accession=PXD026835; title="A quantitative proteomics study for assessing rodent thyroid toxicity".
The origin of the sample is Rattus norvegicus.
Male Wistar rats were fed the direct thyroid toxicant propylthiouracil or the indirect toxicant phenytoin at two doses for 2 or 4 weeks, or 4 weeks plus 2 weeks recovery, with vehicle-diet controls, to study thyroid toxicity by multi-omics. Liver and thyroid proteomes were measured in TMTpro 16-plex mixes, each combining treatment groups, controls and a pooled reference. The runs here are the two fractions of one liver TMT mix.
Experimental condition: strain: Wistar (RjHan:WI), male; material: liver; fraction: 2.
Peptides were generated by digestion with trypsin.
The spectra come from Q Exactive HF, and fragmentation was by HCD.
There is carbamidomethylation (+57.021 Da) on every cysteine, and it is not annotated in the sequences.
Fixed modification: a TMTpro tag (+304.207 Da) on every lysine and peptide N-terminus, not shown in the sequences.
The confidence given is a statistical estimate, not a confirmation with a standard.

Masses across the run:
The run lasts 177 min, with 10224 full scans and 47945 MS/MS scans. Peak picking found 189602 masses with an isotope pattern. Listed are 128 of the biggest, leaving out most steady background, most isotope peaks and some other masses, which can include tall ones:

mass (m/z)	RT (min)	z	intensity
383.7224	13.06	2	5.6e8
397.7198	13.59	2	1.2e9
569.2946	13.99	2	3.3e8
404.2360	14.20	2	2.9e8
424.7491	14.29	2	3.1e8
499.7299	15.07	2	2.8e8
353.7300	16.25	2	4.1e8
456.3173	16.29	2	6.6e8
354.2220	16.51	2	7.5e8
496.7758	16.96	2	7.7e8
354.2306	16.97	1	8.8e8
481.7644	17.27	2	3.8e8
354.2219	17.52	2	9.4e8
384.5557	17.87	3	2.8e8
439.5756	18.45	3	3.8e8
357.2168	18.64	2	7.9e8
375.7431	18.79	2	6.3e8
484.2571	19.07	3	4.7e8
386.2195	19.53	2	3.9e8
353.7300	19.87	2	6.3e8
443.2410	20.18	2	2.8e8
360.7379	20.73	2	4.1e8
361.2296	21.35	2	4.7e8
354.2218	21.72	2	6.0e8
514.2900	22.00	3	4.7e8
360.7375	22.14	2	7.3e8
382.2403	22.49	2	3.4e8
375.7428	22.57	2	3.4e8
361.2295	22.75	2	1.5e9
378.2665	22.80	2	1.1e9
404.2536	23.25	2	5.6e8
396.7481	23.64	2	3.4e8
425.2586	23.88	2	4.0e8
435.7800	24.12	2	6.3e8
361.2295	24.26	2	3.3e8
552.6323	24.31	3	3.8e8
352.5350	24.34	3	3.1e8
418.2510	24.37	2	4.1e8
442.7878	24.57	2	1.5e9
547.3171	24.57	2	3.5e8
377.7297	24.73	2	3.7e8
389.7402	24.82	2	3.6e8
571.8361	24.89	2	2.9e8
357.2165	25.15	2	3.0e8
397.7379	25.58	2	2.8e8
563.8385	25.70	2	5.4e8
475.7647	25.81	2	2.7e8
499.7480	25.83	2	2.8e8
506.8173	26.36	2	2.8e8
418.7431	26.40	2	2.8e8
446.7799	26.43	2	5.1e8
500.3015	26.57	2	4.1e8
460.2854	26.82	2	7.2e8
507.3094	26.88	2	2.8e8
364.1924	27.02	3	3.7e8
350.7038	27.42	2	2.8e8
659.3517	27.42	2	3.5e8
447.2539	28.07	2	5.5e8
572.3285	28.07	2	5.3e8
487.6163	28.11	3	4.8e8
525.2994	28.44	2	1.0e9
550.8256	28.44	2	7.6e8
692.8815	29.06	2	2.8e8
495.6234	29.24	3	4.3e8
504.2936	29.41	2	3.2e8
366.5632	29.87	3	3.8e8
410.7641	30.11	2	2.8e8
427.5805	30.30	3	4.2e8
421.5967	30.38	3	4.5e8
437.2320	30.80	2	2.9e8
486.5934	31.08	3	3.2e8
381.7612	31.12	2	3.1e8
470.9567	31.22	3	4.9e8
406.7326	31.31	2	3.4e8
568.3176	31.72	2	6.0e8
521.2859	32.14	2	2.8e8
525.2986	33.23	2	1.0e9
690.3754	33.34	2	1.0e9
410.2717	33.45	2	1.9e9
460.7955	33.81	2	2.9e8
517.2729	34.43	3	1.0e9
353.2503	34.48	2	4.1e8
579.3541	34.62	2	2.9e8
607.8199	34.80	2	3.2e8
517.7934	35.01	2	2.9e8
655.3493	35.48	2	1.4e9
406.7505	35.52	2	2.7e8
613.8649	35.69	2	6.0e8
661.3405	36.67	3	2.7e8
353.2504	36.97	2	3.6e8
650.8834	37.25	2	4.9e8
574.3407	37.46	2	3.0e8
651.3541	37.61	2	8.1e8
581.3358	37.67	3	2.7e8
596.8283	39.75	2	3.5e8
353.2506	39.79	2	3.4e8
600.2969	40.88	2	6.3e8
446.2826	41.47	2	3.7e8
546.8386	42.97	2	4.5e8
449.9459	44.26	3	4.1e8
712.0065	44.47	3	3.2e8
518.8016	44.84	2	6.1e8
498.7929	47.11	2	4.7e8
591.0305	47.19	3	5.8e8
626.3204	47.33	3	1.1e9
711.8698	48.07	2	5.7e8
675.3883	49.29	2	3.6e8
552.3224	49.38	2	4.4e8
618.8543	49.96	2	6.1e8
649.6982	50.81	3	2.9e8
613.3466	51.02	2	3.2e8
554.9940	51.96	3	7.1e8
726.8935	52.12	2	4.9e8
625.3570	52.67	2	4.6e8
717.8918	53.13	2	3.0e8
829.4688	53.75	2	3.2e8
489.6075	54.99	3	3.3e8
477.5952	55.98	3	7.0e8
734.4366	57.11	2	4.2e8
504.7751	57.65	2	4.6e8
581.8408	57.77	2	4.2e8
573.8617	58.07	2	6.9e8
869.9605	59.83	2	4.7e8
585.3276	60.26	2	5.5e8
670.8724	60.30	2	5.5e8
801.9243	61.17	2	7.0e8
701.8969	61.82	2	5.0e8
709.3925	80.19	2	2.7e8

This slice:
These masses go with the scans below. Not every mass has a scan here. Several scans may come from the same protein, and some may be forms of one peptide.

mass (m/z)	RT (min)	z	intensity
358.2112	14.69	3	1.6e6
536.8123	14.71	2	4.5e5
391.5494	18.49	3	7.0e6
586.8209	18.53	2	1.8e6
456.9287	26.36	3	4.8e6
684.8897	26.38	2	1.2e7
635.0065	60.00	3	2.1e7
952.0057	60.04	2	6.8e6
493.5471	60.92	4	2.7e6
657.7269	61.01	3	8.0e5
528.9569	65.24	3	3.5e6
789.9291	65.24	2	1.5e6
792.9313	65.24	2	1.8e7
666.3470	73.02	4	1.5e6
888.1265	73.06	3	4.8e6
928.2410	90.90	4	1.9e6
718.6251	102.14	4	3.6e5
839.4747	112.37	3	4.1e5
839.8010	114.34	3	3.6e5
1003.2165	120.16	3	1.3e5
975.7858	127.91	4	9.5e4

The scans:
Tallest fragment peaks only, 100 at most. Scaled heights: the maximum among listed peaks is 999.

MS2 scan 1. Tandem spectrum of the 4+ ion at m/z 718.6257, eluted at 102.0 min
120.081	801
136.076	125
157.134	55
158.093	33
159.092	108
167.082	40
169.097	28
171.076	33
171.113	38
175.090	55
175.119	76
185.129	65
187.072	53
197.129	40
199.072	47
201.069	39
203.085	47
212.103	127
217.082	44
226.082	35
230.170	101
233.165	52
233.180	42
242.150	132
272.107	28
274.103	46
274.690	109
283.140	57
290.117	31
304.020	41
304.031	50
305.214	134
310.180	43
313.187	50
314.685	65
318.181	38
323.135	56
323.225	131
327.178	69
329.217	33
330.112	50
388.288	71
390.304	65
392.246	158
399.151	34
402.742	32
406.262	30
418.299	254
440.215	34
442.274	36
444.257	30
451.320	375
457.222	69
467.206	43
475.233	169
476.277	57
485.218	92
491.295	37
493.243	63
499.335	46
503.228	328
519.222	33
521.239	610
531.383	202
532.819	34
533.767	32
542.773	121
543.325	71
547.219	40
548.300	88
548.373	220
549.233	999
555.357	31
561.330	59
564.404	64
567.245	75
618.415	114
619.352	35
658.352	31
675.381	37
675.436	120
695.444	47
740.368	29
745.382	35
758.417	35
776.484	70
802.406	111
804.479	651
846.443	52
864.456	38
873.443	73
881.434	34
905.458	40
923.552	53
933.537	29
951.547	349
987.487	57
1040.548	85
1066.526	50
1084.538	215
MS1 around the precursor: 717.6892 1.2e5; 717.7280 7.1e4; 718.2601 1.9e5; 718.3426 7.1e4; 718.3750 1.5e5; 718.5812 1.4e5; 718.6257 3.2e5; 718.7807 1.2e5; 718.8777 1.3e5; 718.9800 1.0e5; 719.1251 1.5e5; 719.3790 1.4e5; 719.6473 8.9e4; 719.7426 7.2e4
What each peak is: 120.081 imm. F, 158.093 y1-17, 175.119 y1, 242.150 internal IGA, 274.103 internal SGE, 283.140 internal PNA, 305.214 whole tag, 313.187 internal GALA, 318.181 internal FIG, 390.304 a1, 418.299 b1, 475.233 y4-17, 531.383 b2, 618.415 b3, 675.436 b4, 776.484 a5, 804.479 b5, 923.552 a6, 933.537 b6-18, 951.547 b6
Top candidate: LISGEFIGALAM(ox)SEPNAGSDVVSMR
Estimated confidence: unlikely
Not ruled out: LISGEFIGALAMSEPNAGSDVVSM(ox)R (unlikely)
Positional isomers that this scan does not fully resolve.
From: Isovaleryl-CoA dehydrogenase, mitochondrial (Ivd, P12007), if the peptide is right

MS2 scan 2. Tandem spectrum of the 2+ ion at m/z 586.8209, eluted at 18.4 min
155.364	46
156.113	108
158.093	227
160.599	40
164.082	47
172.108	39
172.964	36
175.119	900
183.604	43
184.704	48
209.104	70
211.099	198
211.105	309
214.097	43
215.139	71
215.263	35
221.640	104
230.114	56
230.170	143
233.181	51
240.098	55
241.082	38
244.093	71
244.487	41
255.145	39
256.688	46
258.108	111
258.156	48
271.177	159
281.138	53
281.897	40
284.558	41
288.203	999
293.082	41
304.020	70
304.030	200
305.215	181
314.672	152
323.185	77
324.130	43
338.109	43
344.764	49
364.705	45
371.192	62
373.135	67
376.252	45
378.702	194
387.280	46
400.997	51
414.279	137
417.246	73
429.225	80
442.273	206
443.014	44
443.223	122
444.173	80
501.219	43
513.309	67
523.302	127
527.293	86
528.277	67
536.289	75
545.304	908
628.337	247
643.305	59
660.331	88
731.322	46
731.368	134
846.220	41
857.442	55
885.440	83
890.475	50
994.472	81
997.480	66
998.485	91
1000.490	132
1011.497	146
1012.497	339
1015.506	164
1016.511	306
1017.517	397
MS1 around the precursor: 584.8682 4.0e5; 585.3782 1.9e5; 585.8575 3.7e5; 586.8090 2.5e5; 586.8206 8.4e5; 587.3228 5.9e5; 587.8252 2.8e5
What each peak is: 158.093 y1-17, 175.119 y1, 230.114 internal QE-28, 240.098 internal QE-18, 244.093 internal DQ, 258.108 internal QE, 271.177 y2-17, 288.203 y2, 305.215 whole tag, 371.192 internal QEI, 373.135 internal DQE, 378.702 b4(2+), 414.279 a1, 417.246 y3, 442.273 b1, 443.223 b5(2+), 444.173 internal ADQE, 513.309 b2, 527.293 y4-18, 528.277 y4-17, 545.304 y4, 628.337 b3, 643.305 y5-17, 660.331 y5, 731.368 y6, 857.442 a5, 885.440 b5
Top candidate: HADQEIR
Estimated confidence: confident
Not ruled out: -
From: Major vault protein (Mvp, Q62667)

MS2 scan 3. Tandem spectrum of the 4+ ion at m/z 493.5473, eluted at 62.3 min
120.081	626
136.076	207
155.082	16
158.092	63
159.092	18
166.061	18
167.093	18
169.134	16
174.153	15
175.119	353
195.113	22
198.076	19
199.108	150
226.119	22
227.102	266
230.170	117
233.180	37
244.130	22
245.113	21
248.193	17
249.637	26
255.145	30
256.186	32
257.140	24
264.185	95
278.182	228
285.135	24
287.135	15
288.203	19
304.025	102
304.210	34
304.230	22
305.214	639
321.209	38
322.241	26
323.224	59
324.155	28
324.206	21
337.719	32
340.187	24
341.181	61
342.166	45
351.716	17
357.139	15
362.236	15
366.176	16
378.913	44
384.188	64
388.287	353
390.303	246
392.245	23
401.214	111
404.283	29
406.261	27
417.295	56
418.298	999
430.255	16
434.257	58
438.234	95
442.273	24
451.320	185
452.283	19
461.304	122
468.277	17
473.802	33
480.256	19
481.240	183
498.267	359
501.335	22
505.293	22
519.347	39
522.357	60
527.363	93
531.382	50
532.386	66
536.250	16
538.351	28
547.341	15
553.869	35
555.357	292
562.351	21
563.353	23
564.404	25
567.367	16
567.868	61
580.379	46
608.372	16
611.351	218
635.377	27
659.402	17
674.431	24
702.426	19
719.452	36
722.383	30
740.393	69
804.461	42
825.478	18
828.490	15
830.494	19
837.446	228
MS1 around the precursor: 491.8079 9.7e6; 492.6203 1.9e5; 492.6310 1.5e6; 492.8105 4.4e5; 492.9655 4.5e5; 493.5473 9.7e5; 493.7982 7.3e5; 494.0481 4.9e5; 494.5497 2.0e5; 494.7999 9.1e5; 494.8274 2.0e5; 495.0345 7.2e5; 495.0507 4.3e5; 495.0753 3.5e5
What each peak is: 120.081 imm. F, 158.092 y1-17, 175.119 y1, 195.113 internal PP, 199.108 internal PE-28, 227.102 internal PE, 249.637 y4(2+), 257.140 internal HF-28, 278.182 b2(2+), 285.135 internal HF, 287.135 y2-17, 305.214 whole tag, 324.155 internal PPE, 340.187 internal PEL, 351.716 b3(2+), 378.913 b4(3+), 384.188 y3-17, 390.303 a1, 401.214 y3, 418.298 b1, 480.256 y4-18, 481.240 y4-17, 498.267 y4, 527.363 a2, 555.357 b2, 567.868 b4(2+), 580.379 internal FK, 611.351 y5, 635.377 y8(2+), 659.402 internal KPE, 674.431 a3, 702.426 b3, 722.383 y6-18, 740.393 y6, 837.446 y7
Top candidate: IHFKPELPPER
Estimated confidence: confident
Not ruled out: -
From: Amine oxidase [flavin-containing] A (Maoa, P21396)

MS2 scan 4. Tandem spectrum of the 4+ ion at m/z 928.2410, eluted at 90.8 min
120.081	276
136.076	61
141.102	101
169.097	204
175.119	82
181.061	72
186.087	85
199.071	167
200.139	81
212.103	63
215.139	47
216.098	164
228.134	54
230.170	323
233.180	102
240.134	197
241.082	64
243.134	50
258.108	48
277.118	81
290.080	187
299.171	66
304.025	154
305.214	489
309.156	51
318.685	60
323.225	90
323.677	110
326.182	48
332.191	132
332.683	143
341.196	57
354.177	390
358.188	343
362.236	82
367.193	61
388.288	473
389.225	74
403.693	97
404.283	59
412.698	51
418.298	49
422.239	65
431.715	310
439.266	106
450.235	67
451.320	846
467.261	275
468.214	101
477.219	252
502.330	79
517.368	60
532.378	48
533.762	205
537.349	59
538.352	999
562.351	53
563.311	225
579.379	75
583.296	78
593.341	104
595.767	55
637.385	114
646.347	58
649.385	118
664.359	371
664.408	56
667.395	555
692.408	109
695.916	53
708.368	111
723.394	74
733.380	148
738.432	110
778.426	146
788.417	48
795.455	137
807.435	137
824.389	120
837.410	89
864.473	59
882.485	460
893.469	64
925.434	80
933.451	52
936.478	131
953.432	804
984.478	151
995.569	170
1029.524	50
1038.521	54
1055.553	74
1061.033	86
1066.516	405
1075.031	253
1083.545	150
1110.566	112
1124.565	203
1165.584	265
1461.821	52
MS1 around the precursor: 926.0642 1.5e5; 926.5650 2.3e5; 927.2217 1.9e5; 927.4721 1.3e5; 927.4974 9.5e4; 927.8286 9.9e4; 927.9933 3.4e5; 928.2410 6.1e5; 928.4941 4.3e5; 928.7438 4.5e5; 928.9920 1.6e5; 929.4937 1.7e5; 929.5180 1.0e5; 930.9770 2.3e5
What each peak is: 120.081 imm. F, 141.102 internal PA-28, 169.097 internal PA, 186.087 internal AN, 200.139 internal NI-28, 215.139 internal EL-28, 216.098 internal NT, 228.134 internal NI, 240.134 internal PAA, 243.134 internal EL, 258.108 internal QE, 277.118 internal FE, 290.080 internal CE, 299.171 internal ANI, 305.214 whole tag, 354.177 internal PAAN, 362.236 b1, 389.225 y4-18(2+), 451.320 y1, 467.261 internal PAANI, 532.378 internal KV, 538.352 y2, 563.311 b3, 593.341 internal CK, 646.347 b4-18, 649.385 y3-18, 664.359 b4, 667.395 y3, 692.408 internal CKV, 708.368 internal DCK, 778.426 y4-17, 795.455 y4, 807.435 internal DCKV, 824.389 b5, 837.410 internal EDCK, 864.473 y5-18, 882.485 y5, 925.434 a6, 953.432 b6, 995.569 y6, 1038.521 a7, 1066.516 b7, 1075.031 b13(2+), 1124.565 b14(2+), 1165.584 b8, 1461.821 y11
Top candidate: GSNTCELVFEDCKVPAANILSQESK selected as M+1
Estimated confidence: confident
Not ruled out: -
From: Isovaleryl-CoA dehydrogenase, mitochondrial (Ivd, P12007)

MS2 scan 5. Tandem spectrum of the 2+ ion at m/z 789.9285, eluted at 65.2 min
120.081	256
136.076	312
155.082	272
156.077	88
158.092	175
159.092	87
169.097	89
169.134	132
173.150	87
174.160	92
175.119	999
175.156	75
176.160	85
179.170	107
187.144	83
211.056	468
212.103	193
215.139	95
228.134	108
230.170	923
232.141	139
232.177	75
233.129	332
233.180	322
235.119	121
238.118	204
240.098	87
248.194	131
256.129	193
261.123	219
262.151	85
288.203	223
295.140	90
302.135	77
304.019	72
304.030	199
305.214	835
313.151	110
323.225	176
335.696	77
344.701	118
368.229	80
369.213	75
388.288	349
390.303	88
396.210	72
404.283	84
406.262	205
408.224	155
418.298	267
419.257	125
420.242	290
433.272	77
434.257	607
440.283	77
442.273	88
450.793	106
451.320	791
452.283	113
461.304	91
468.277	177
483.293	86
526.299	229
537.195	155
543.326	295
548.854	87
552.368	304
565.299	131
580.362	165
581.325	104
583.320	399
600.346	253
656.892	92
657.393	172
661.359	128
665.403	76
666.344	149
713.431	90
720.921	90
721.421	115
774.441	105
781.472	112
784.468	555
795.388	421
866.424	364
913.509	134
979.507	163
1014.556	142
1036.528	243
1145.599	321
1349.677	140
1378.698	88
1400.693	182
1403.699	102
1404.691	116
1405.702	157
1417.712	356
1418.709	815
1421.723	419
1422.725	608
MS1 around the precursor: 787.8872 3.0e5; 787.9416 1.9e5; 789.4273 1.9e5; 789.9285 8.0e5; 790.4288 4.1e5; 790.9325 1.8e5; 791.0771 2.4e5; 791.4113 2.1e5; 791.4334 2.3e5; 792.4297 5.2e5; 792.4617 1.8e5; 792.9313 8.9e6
What each peak is: 158.092 y1-17, 175.119 y1, 212.103 internal GPG, 238.118 internal PGT-18, 256.129 internal PGT, 288.203 y2, 302.135 internal TEA, 305.214 whole tag, 313.151 internal GPGT, 369.213 internal PGTI, 406.262 a1, 434.257 b1, 526.299 y5-17, 543.326 y5, 565.299 b2, 583.320 y6-17, 600.346 y6, 666.344 b3, 713.431 y7, 784.468 y8, 795.388 b4, 866.424 b5, 913.509 y9, 979.507 b6, 1014.556 y10, 1036.528 b7, 1145.599 y11
Top candidate: EMTEALGPGTIR
Estimated confidence: confident
Not ruled out: -
From: Major vault protein (Mvp, Q62667)

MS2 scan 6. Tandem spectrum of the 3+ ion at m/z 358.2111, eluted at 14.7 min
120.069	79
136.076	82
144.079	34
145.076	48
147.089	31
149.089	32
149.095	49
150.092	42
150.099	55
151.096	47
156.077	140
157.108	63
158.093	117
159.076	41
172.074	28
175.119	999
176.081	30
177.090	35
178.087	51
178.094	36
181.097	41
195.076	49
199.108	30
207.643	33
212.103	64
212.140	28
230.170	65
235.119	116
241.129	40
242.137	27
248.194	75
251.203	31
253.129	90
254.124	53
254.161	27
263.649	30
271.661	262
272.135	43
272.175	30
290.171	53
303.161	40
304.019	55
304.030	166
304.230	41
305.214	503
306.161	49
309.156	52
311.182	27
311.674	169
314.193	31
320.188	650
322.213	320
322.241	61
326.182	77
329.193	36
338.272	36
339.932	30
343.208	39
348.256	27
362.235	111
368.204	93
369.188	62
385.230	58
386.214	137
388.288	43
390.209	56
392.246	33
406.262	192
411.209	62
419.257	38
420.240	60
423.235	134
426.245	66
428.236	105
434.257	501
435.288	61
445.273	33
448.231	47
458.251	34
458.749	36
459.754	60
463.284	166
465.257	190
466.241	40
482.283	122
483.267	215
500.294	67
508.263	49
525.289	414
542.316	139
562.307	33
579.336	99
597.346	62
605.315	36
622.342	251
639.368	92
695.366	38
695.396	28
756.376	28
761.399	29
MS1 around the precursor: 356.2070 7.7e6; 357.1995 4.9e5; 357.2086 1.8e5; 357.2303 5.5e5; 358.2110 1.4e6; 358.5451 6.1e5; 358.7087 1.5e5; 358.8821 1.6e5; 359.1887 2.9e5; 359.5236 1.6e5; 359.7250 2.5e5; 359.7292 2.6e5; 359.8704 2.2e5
What each peak is: 157.108 y1-18, 158.093 y1-17, 175.119 y1, 212.103 internal GPG, 242.137 y5(2+), 305.214 whole tag, 309.156 internal PGPG, 311.182 y3-18, 311.674 y6-17(2+), 320.188 y6(2+), 329.193 y3, 368.204 y4-18, 369.188 y4-17, 386.214 y4, 406.262 a1, 434.257 b1, 466.241 y5-17, 483.267 y5, 622.342 y6-17, 639.368 y6
Top candidate: ERPGPGR
Estimated confidence: confident
Not ruled out: -
From: Leucine zipper putative tumor suppressor 3 (Lzts3, Q8K1Q4)

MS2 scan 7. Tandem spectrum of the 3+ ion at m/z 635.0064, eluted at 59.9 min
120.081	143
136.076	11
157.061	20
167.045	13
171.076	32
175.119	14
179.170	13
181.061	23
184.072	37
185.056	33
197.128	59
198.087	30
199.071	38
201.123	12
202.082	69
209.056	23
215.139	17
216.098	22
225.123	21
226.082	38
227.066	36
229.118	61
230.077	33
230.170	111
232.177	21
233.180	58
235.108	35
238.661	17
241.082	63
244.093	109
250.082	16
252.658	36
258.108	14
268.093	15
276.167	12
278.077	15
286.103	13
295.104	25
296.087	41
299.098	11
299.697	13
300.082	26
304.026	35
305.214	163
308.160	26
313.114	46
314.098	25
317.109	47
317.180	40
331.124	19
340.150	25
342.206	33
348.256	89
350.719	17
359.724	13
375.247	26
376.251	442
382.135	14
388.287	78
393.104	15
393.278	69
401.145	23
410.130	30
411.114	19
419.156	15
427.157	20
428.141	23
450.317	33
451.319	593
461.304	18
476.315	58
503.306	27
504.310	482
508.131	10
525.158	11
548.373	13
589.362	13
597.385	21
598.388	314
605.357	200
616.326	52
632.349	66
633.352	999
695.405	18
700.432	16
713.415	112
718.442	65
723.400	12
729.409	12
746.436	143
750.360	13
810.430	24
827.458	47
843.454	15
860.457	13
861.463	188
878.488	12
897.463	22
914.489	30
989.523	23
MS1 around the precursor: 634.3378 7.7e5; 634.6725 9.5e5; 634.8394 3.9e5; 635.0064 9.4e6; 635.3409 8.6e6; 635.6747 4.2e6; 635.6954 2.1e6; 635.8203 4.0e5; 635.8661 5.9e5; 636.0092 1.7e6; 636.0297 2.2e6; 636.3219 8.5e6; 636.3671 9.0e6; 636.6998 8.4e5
What each peak is: 120.081 imm. F, 184.072 internal SN-18, 198.087 internal QS-18, 201.123 internal ID-28, 202.082 internal SN, 216.098 internal QS, 229.118 internal ID, 230.077 internal ND, 244.093 internal DQ, 258.108 internal QE, 299.098 internal SND-18, 299.697 y2(2+), 305.214 whole tag, 313.114 internal DQS-18, 317.109 internal SND, 331.124 internal DQS, 348.256 a1, 376.251 b1, 451.319 y1, 476.315 a2, 504.310 b2, 598.388 y2, 605.357 a3, 616.326 b3-17, 633.352 b3, 695.405 y3-18, 713.415 y3, 718.442 a4, 729.409 b4-17, 746.436 b4, 810.430 y4-17, 827.458 y4, 843.454 b5-18, 861.463 b5, 897.463 y5-17, 914.489 y5, 989.523 b6
Top candidate: AQEIDQSNDFK
Estimated confidence: confident
Not ruled out: -
From: Isovaleryl-CoA dehydrogenase, mitochondrial (Ivd, P12007)

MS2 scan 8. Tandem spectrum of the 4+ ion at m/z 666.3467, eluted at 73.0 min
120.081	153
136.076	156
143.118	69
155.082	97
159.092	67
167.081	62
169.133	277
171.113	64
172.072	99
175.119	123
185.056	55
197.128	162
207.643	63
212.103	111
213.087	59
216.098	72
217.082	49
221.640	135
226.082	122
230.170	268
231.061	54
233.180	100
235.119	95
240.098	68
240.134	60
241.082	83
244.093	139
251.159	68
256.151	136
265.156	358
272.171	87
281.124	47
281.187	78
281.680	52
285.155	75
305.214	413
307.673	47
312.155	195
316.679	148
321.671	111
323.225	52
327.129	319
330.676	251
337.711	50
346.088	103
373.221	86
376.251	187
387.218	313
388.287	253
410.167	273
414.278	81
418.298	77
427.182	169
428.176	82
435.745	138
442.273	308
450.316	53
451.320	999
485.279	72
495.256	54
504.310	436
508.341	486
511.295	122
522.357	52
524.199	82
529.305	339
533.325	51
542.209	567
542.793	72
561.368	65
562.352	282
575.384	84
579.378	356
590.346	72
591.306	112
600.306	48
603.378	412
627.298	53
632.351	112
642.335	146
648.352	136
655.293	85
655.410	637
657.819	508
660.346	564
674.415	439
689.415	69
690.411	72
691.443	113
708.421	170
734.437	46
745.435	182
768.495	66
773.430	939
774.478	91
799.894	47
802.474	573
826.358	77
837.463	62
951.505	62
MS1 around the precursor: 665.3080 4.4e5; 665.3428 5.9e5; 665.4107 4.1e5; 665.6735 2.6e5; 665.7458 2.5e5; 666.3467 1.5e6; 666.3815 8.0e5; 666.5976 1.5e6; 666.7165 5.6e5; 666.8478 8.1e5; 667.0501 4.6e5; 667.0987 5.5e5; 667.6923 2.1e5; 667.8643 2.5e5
What each peak is: 221.640 b1(2+), 256.151 b2-18(2+), 265.156 b2(2+), 281.680 y2-17(2+), 285.155 internal ING, 305.214 whole tag, 312.155 internal PVD, 321.671 b3-18(2+), 330.676 b3(2+), 346.088 internal DDD, 387.218 b4(2+), 414.278 a1, 427.182 internal PVDD, 435.745 b5(2+), 442.273 b1, 451.320 y1, 485.279 b6(2+), 511.295 b2-18, 529.305 b2, 542.209 internal PVDDD, 542.793 b7(2+), 561.368 y2-18, 562.352 y2-17, 579.378 y2, 591.306 b8-18(2+), 600.306 b8(2+), 632.351 a3, 642.335 b3-18, 655.293 internal PVDDDI, 657.819 b9(2+), 660.346 b3, 690.411 y3-18, 708.421 y3, 745.435 a4, 773.430 b4, 799.894 b12(2+), 837.463 y4, 951.505 y5
Top candidate: HSMLPVDDDINGLNEEQK
Estimated confidence: confident
Not ruled out: -
From: Isovaleryl-CoA dehydrogenase, mitochondrial (Ivd, P12007)

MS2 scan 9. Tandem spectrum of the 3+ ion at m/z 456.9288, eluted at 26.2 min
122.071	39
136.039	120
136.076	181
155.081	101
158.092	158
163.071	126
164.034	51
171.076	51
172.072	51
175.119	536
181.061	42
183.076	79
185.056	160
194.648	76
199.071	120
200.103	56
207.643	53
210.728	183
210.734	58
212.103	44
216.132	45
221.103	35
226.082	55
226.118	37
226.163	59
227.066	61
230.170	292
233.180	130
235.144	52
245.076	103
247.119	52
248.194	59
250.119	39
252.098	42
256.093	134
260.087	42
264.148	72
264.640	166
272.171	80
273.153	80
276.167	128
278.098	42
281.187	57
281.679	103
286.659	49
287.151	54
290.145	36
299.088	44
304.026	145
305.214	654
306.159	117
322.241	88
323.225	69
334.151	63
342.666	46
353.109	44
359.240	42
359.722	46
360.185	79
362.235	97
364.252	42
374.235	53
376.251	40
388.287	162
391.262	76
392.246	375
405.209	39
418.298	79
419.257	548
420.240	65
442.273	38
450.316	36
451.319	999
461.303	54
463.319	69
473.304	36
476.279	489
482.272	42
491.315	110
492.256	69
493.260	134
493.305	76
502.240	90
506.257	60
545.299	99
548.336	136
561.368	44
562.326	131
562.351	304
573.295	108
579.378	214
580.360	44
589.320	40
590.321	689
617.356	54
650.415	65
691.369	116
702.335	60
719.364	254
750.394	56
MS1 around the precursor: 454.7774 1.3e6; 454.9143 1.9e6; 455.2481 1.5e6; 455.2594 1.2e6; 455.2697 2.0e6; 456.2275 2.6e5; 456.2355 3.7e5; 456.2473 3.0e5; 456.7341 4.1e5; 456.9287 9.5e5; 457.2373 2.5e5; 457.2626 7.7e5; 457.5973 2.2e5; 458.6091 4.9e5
What each peak is: 226.163 y1(2+), 281.679 y2-17(2+), 305.214 whole tag, 391.262 a1, 419.257 b1, 451.319 y1, 476.279 b2, 561.368 y2-18, 562.326 a3, 562.351 y2-17, 573.295 b3-17, 579.378 y2, 590.321 b3, 650.415 y3, 691.369 a4, 702.335 b4-17, 719.364 b4
Top candidate: NGNEAQK
Estimated confidence: confident
Not ruled out: -
From: Isovaleryl-CoA dehydrogenase, mitochondrial (Ivd, P12007)

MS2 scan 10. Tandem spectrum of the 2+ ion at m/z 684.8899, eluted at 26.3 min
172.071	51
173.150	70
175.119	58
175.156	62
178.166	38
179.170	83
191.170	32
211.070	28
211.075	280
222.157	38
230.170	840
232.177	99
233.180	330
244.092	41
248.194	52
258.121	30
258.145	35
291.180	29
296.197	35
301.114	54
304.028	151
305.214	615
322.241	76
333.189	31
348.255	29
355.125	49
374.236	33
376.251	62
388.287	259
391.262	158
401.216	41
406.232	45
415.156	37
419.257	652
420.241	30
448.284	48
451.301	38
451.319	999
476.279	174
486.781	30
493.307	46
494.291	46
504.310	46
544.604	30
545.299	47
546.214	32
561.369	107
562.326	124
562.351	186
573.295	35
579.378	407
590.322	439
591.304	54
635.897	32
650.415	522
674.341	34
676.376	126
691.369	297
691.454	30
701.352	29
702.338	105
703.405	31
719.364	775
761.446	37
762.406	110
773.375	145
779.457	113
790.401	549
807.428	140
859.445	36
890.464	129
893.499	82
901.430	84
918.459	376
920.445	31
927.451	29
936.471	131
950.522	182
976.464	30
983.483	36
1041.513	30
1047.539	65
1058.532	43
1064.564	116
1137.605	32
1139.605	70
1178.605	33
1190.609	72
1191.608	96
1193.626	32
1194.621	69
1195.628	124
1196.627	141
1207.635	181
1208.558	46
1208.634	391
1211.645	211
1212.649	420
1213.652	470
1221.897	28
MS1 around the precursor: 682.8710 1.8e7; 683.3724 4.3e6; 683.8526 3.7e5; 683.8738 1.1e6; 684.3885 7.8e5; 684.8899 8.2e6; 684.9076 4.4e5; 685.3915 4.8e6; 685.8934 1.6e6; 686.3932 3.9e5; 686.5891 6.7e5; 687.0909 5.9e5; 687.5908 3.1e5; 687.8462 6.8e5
Same neutral mass as scan 9, at another charge and at about the same time. Shared peaks include that scan's b1, b2, b3, b4, y1, y2 and y3.
What each peak is: 172.071 internal GN, 244.092 internal NE, 301.114 internal GNE, 305.214 whole tag, 391.262 a1, 419.257 b1, 448.284 a2, 451.319 y1, 476.279 b2, 561.369 y2-18, 562.326 a3, 562.351 y2-17, 573.295 b3-17, 579.378 y2, 590.322 b3, 650.415 y3, 676.376 p-17(2+), 691.369 a4, 701.352 b4-18, 702.338 b4-17, 719.364 b4, 761.446 y4-18, 762.406 a5, 773.375 b5-17, 779.457 y4, 790.401 b5, 890.464 a6, 893.499 y5, 901.430 b6-17, 918.459 b6, 950.522 y6
Top candidate: NGNEAQK
Estimated confidence: confident
Not ruled out: -
From: Isovaleryl-CoA dehydrogenase, mitochondrial (Ivd, P12007)

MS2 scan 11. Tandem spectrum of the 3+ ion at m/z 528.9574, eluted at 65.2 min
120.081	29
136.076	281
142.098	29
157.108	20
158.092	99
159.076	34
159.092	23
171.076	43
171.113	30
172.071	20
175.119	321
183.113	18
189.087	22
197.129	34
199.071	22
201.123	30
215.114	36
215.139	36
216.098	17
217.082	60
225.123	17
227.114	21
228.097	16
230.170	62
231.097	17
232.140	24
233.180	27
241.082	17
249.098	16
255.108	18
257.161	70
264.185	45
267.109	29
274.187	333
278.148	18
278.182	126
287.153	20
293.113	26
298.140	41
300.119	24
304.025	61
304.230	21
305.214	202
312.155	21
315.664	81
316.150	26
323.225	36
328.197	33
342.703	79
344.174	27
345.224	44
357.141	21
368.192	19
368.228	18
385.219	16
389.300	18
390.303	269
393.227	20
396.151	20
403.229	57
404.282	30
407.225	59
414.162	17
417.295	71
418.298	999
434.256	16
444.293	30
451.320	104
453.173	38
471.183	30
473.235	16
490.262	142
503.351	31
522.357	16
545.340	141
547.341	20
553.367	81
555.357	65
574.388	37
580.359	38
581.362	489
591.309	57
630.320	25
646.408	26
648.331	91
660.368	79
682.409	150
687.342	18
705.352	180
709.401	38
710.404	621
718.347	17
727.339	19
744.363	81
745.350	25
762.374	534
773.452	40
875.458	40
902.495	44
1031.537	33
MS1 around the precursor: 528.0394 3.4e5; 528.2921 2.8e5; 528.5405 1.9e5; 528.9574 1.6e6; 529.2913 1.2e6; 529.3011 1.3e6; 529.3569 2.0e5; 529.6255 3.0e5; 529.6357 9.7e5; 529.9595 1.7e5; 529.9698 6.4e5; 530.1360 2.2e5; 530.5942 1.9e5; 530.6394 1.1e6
What each peak is: 136.076 imm. Y, 157.108 y1-18, 158.092 y1-17, 159.076 internal GT, 171.076 internal TS-18, 171.113 internal IG, 172.071 internal GGG, 175.119 y1, 189.087 internal TS, 199.071 internal SE-18, 216.098 internal GGT, 217.082 internal SE, 257.161 y2-17, 274.187 y2, 287.153 y5-18(2+), 293.113 internal YE, 298.140 internal SEV-18, 305.214 whole tag, 315.664 y6-18(2+), 316.150 internal SEV, 344.174 y7-18(2+), 385.219 y3-18, 390.303 a1, 403.229 y3, 418.298 b1, 473.235 y4-17, 490.262 y4, 553.367 a2, 581.362 b2, 591.309 y5, 630.320 y6-18, 648.331 y6, 682.409 a3, 687.342 y7-18, 705.352 y7, 710.404 b3, 744.363 y8-18, 745.350 y8-17, 762.374 y8, 875.458 y9
Top candidate: LYEIGGGTSEVR
Estimated confidence: confident
Not ruled out: -
From: Isovaleryl-CoA dehydrogenase, mitochondrial (Ivd, P12007)

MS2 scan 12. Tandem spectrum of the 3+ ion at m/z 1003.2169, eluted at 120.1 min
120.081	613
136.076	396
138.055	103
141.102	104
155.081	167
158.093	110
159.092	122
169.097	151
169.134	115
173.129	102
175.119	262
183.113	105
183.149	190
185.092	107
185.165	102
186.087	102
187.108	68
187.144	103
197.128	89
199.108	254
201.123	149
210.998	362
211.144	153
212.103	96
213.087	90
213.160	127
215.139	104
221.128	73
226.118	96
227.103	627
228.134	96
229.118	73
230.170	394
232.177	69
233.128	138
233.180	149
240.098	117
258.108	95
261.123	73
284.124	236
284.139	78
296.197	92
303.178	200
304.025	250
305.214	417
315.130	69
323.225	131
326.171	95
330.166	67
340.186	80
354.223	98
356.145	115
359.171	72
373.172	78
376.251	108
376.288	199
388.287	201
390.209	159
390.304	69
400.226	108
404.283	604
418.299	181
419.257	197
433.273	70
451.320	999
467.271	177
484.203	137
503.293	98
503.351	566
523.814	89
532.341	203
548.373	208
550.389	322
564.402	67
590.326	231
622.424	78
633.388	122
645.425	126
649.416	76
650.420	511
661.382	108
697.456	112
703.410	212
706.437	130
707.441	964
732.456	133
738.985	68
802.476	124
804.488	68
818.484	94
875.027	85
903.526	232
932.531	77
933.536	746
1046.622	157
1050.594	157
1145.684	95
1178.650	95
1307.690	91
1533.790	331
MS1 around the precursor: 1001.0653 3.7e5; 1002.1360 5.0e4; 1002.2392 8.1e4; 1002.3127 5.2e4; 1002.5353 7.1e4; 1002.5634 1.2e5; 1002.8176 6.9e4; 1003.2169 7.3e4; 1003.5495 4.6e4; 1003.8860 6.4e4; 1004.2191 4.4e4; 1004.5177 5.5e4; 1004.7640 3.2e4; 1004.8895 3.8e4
What each peak is: 120.081 imm. F, 158.093 y1-17, 175.119 y1, 284.124 internal GPE, 303.178 y3, 305.214 whole tag, 326.171 internal LDP, 330.166 internal TLD, 340.186 internal PEL, 356.145 internal PEE, 376.288 a1, 390.209 y4, 404.283 b1, 484.203 internal PEEQ, 503.293 y5, 503.351 b2, 590.326 y6, 622.424 a3, 650.420 b3, 703.410 y7, 707.441 b4, 802.476 y8, 804.488 b5, 903.526 y9, 933.536 b6, 1046.622 b7, 1050.594 y10, 1145.684 b8, 1178.650 y11, 1307.690 y12, 1533.790 y14
Top candidate: VVFGPELVTLDPEEQFTVLSLSAGR
Estimated confidence: confident
Not ruled out: -
From: Major vault protein (Mvp, Q62667)

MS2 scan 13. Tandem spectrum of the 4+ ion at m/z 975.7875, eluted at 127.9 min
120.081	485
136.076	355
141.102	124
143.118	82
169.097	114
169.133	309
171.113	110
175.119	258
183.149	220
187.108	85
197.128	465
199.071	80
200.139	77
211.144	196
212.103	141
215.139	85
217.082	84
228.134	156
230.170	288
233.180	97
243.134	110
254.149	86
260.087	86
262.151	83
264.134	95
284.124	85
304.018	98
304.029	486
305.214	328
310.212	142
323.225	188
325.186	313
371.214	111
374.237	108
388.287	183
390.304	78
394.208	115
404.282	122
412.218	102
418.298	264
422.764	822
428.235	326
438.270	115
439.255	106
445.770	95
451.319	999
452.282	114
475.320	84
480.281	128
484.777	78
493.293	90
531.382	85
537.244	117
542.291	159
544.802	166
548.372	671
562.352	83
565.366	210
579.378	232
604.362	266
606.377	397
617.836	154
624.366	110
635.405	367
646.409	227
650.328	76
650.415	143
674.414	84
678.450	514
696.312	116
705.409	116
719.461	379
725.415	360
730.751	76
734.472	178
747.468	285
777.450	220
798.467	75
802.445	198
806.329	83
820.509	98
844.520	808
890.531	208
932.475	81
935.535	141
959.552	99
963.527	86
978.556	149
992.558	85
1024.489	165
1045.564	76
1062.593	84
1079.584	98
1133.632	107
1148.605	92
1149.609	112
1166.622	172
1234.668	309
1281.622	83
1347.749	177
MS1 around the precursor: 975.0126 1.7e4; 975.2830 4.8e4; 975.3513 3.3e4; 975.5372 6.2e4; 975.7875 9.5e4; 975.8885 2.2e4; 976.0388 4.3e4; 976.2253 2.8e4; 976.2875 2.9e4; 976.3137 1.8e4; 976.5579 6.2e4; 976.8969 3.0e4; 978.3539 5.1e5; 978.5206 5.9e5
What each peak is: 120.081 imm. F, 228.134 internal GLG, 260.087 internal DGS, 305.214 whole tag, 325.186 internal PIN, 374.237 y4(2+), 394.208 internal QPPA, 412.218 internal SPIN, 422.764 y5(2+), 438.270 internal PINL, 451.319 y1, 493.293 b2, 562.352 y2-17, 579.378 y2, 606.377 b3, 650.415 y3, 719.461 b4, 747.468 y4, 820.509 b5, 844.520 y5, 935.535 b6, 992.558 b7, 1079.584 b8, 1148.605 b9-18, 1149.609 b9-18 M+1, 1166.622 b9
Top candidate: STLITDGSSPINLFSTAFGLLGLGSDGQPPAQK selected as M+2
Estimated confidence: probable
Not ruled out: -
From: Major vault protein (Mvp, Q62667)

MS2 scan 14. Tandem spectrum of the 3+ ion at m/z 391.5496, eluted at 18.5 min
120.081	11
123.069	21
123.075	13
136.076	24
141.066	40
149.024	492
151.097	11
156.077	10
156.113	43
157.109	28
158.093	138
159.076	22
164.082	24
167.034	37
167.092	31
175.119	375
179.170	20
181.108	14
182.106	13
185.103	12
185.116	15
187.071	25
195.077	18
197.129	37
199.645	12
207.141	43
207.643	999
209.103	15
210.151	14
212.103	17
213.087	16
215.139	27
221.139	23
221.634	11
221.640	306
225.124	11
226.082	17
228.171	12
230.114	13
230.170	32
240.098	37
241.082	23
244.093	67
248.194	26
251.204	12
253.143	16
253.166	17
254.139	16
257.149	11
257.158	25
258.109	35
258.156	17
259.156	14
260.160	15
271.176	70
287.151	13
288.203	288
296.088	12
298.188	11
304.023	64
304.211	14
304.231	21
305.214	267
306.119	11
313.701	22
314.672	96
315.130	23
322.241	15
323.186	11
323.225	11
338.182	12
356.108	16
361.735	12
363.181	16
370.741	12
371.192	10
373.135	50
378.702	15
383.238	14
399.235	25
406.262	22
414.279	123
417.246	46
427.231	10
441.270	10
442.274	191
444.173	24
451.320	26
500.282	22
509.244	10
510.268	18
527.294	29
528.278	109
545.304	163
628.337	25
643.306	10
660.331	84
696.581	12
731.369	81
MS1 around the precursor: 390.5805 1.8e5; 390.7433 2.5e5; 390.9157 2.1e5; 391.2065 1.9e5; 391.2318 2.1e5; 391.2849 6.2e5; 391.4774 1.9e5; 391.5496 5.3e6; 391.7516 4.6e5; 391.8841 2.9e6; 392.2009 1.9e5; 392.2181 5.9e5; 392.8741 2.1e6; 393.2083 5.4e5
The same neutral mass as scan 2, at another charge and at about the same time. Recurring here: that scan's b3, b4(2+), y1, y2, y3, y4, y5 and y6.
What each peak is: 157.109 y1-18, 158.093 y1-17, 175.119 y1, 221.640 b1(2+), 257.158 b2(2+), 271.176 y2-17, 288.203 y2, 305.214 whole tag, 314.672 b3(2+), 315.130 internal ADQ, 371.192 internal QEI, 373.135 internal DQE, 378.702 b4(2+), 399.235 y3-18, 414.279 a1, 417.246 y3, 442.274 b1, 444.173 internal ADQE, 527.294 y4-18, 528.278 y4-17, 545.304 y4, 628.337 b3, 643.306 y5-17, 660.331 y5, 731.369 y6
Top candidate: HADQEIR
Estimated confidence: confident
Not ruled out: -
From: Major vault protein (Mvp, Q62667)

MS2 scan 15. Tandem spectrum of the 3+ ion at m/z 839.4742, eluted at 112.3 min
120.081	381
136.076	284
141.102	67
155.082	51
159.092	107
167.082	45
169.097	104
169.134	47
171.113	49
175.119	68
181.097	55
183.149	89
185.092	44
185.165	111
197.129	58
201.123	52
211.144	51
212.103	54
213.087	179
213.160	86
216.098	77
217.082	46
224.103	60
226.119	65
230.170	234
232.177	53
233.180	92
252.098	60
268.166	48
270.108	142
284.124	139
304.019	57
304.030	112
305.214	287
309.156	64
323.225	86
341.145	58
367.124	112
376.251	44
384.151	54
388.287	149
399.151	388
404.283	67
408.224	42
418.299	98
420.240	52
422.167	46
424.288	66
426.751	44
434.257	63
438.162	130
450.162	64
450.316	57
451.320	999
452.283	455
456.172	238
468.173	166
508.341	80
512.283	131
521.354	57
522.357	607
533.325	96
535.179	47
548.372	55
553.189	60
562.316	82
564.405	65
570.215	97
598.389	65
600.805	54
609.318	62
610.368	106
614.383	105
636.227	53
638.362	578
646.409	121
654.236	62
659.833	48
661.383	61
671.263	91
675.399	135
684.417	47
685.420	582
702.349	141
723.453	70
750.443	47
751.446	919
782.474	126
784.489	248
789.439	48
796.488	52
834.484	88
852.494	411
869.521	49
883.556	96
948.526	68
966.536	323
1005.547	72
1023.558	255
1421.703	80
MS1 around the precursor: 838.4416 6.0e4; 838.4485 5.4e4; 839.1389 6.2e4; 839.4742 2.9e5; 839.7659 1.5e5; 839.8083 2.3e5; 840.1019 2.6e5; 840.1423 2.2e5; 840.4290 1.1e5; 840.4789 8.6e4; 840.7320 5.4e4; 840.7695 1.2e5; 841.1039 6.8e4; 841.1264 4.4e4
What each peak is: 120.081 imm. F, 136.076 imm. Y, 155.082 internal GP, 159.092 imm. W, 185.092 internal PD-28, 185.165 internal VL-28, 213.087 internal PD, 213.160 internal VL, 216.098 internal TN, 270.108 internal GPD, 284.124 internal PDA, 305.214 whole tag, 341.145 internal GPDA, 384.151 internal NGPD, 399.151 internal PDAD, 424.288 a1, 451.320 y1, 452.283 b1, 522.357 y2, 610.368 a2, 638.362 b2, 685.420 y3, 723.453 a3, 751.446 b3, 784.489 y4, 834.484 b4-18, 852.494 b4, 883.556 y5, 948.526 b5-18, 966.536 b5, 1005.547 b6-18, 1023.558 b6, 1421.703 b10
Top candidate: FWITNGPDADVLVVYAK
Estimated confidence: confident
Not ruled out: -
From: Isovaleryl-CoA dehydrogenase, mitochondrial (Ivd, P12007)

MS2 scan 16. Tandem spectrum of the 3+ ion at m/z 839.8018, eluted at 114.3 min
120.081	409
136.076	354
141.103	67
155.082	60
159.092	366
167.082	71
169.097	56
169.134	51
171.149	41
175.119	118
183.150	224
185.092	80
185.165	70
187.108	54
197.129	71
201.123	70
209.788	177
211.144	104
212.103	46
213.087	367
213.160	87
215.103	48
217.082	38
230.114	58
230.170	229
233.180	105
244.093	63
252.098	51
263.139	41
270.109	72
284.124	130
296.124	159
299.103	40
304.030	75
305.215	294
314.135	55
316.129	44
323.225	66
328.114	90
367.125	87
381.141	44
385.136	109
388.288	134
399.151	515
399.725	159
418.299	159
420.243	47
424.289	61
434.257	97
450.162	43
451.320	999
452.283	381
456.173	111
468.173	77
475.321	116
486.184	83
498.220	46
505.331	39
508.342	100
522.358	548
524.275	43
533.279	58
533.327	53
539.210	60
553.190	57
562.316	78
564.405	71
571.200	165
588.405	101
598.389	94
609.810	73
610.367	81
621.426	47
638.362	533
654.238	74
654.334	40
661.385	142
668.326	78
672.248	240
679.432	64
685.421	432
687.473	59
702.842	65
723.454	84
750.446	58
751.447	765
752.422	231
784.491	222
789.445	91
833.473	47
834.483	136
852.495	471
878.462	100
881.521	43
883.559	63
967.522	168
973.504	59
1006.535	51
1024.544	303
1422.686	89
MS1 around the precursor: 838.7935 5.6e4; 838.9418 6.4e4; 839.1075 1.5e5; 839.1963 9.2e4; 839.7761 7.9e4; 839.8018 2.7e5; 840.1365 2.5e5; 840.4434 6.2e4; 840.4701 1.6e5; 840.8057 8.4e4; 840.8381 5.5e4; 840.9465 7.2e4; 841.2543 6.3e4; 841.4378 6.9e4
Compared with scan 15, this peptide measures about 0.98 Da heavier. Recurring here: that scan's b2, b3, b4, y1, y2, y3, y4 and y5. Moved by the same mass: that scan's b5 to 967.522, b6 to 1024.544, b10 to 1422.686.
What each peak is: 120.081 imm. F, 136.076 imm. Y, 155.082 internal GP, 159.092 imm. W, 185.092 internal PD-28, 185.165 internal VL-28, 187.108 internal DV-28, 213.087 internal PD, 213.160 internal VL, 215.103 internal DV, 217.082 internal TN(deam), 263.139 internal VY, 270.109 internal N(deam)GP, 284.124 internal PDA, 305.215 whole tag, 385.136 internal N(deam)GPD, 399.151 internal PDAD, 424.289 a1, 451.320 y1, 452.283 b1, 498.220 internal PDADV, 505.331 y2-17, 522.358 y2, 610.367 a2, 638.362 b2, 685.421 y3, 723.454 a3, 751.447 b3, 784.491 y4, 834.483 b4-18, 852.495 b4, 883.559 y5, 967.522 b5, 1006.535 b6-18, 1024.544 b6, 1422.686 b10
Top candidate: FWITN(deam)GPDADVLVVYAK
Estimated confidence: confident
Not ruled out: -
From: Isovaleryl-CoA dehydrogenase, mitochondrial (Ivd, P12007)

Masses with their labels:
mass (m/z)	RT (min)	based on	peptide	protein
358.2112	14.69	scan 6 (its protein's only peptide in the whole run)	ERPGPGR	Lzts3 (rests on one peptide)
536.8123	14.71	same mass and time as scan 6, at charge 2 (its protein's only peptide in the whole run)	ERPGPGR	Lzts3 (rests on one peptide)
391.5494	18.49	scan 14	HADQEIR	Mvp
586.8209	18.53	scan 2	HADQEIR	Mvp
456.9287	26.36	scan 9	NGNEAQK	Ivd
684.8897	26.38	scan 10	NGNEAQK	Ivd
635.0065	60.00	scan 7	AQEIDQSNDFK	Ivd
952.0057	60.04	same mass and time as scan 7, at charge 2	AQEIDQSNDFK	Ivd
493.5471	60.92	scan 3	IHFKPELPPER	Maoa
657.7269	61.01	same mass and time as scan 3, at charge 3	IHFKPELPPER	Maoa
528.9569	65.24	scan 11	LYEIGGGTSEVR	Ivd
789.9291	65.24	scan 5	EMTEALGPGTIR	Mvp
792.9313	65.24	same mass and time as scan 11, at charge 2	LYEIGGGTSEVR	Ivd
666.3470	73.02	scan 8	HSMLPVDDDINGLNEEQK	Ivd
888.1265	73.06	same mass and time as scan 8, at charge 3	HSMLPVDDDINGLNEEQK	Ivd
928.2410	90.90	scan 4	GSNTCELVFEDCKVPAANILSQESK selected as M+1	Ivd
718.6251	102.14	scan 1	LISGEFIGALAM(ox)SEPNAGSDVVSMR (only a guess)	Ivd, if the peptide is right
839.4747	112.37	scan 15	FWITNGPDADVLVVYAK	Ivd
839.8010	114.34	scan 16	FWITN(deam)GPDADVLVVYAK	Ivd
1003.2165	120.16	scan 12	VVFGPELVTLDPEEQFTVLSLSAGR	Mvp
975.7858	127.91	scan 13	STLITDGSSPINLFSTAFGLLGLGSDGQPPAQK selected as M+2	Mvp

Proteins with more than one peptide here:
- Scans 2, 5, 12, 13 and 14: 4 peptides of Major vault protein (Mvp, Q62667). These scans cover residues 85-91, 480-504, 797-808 and 829-861 of its 861 residues.
- Scans 4, 7, 8, 9, 10, 11, 15 and 16: 6 peptides of Isovaleryl-CoA dehydrogenase, mitochondrial (Ivd, P12007). These scans cover residues 31-48, 66-76, 141-147, 195-211, 248-272 and 400-411 of its 424 residues. Scan 1 may belong here too.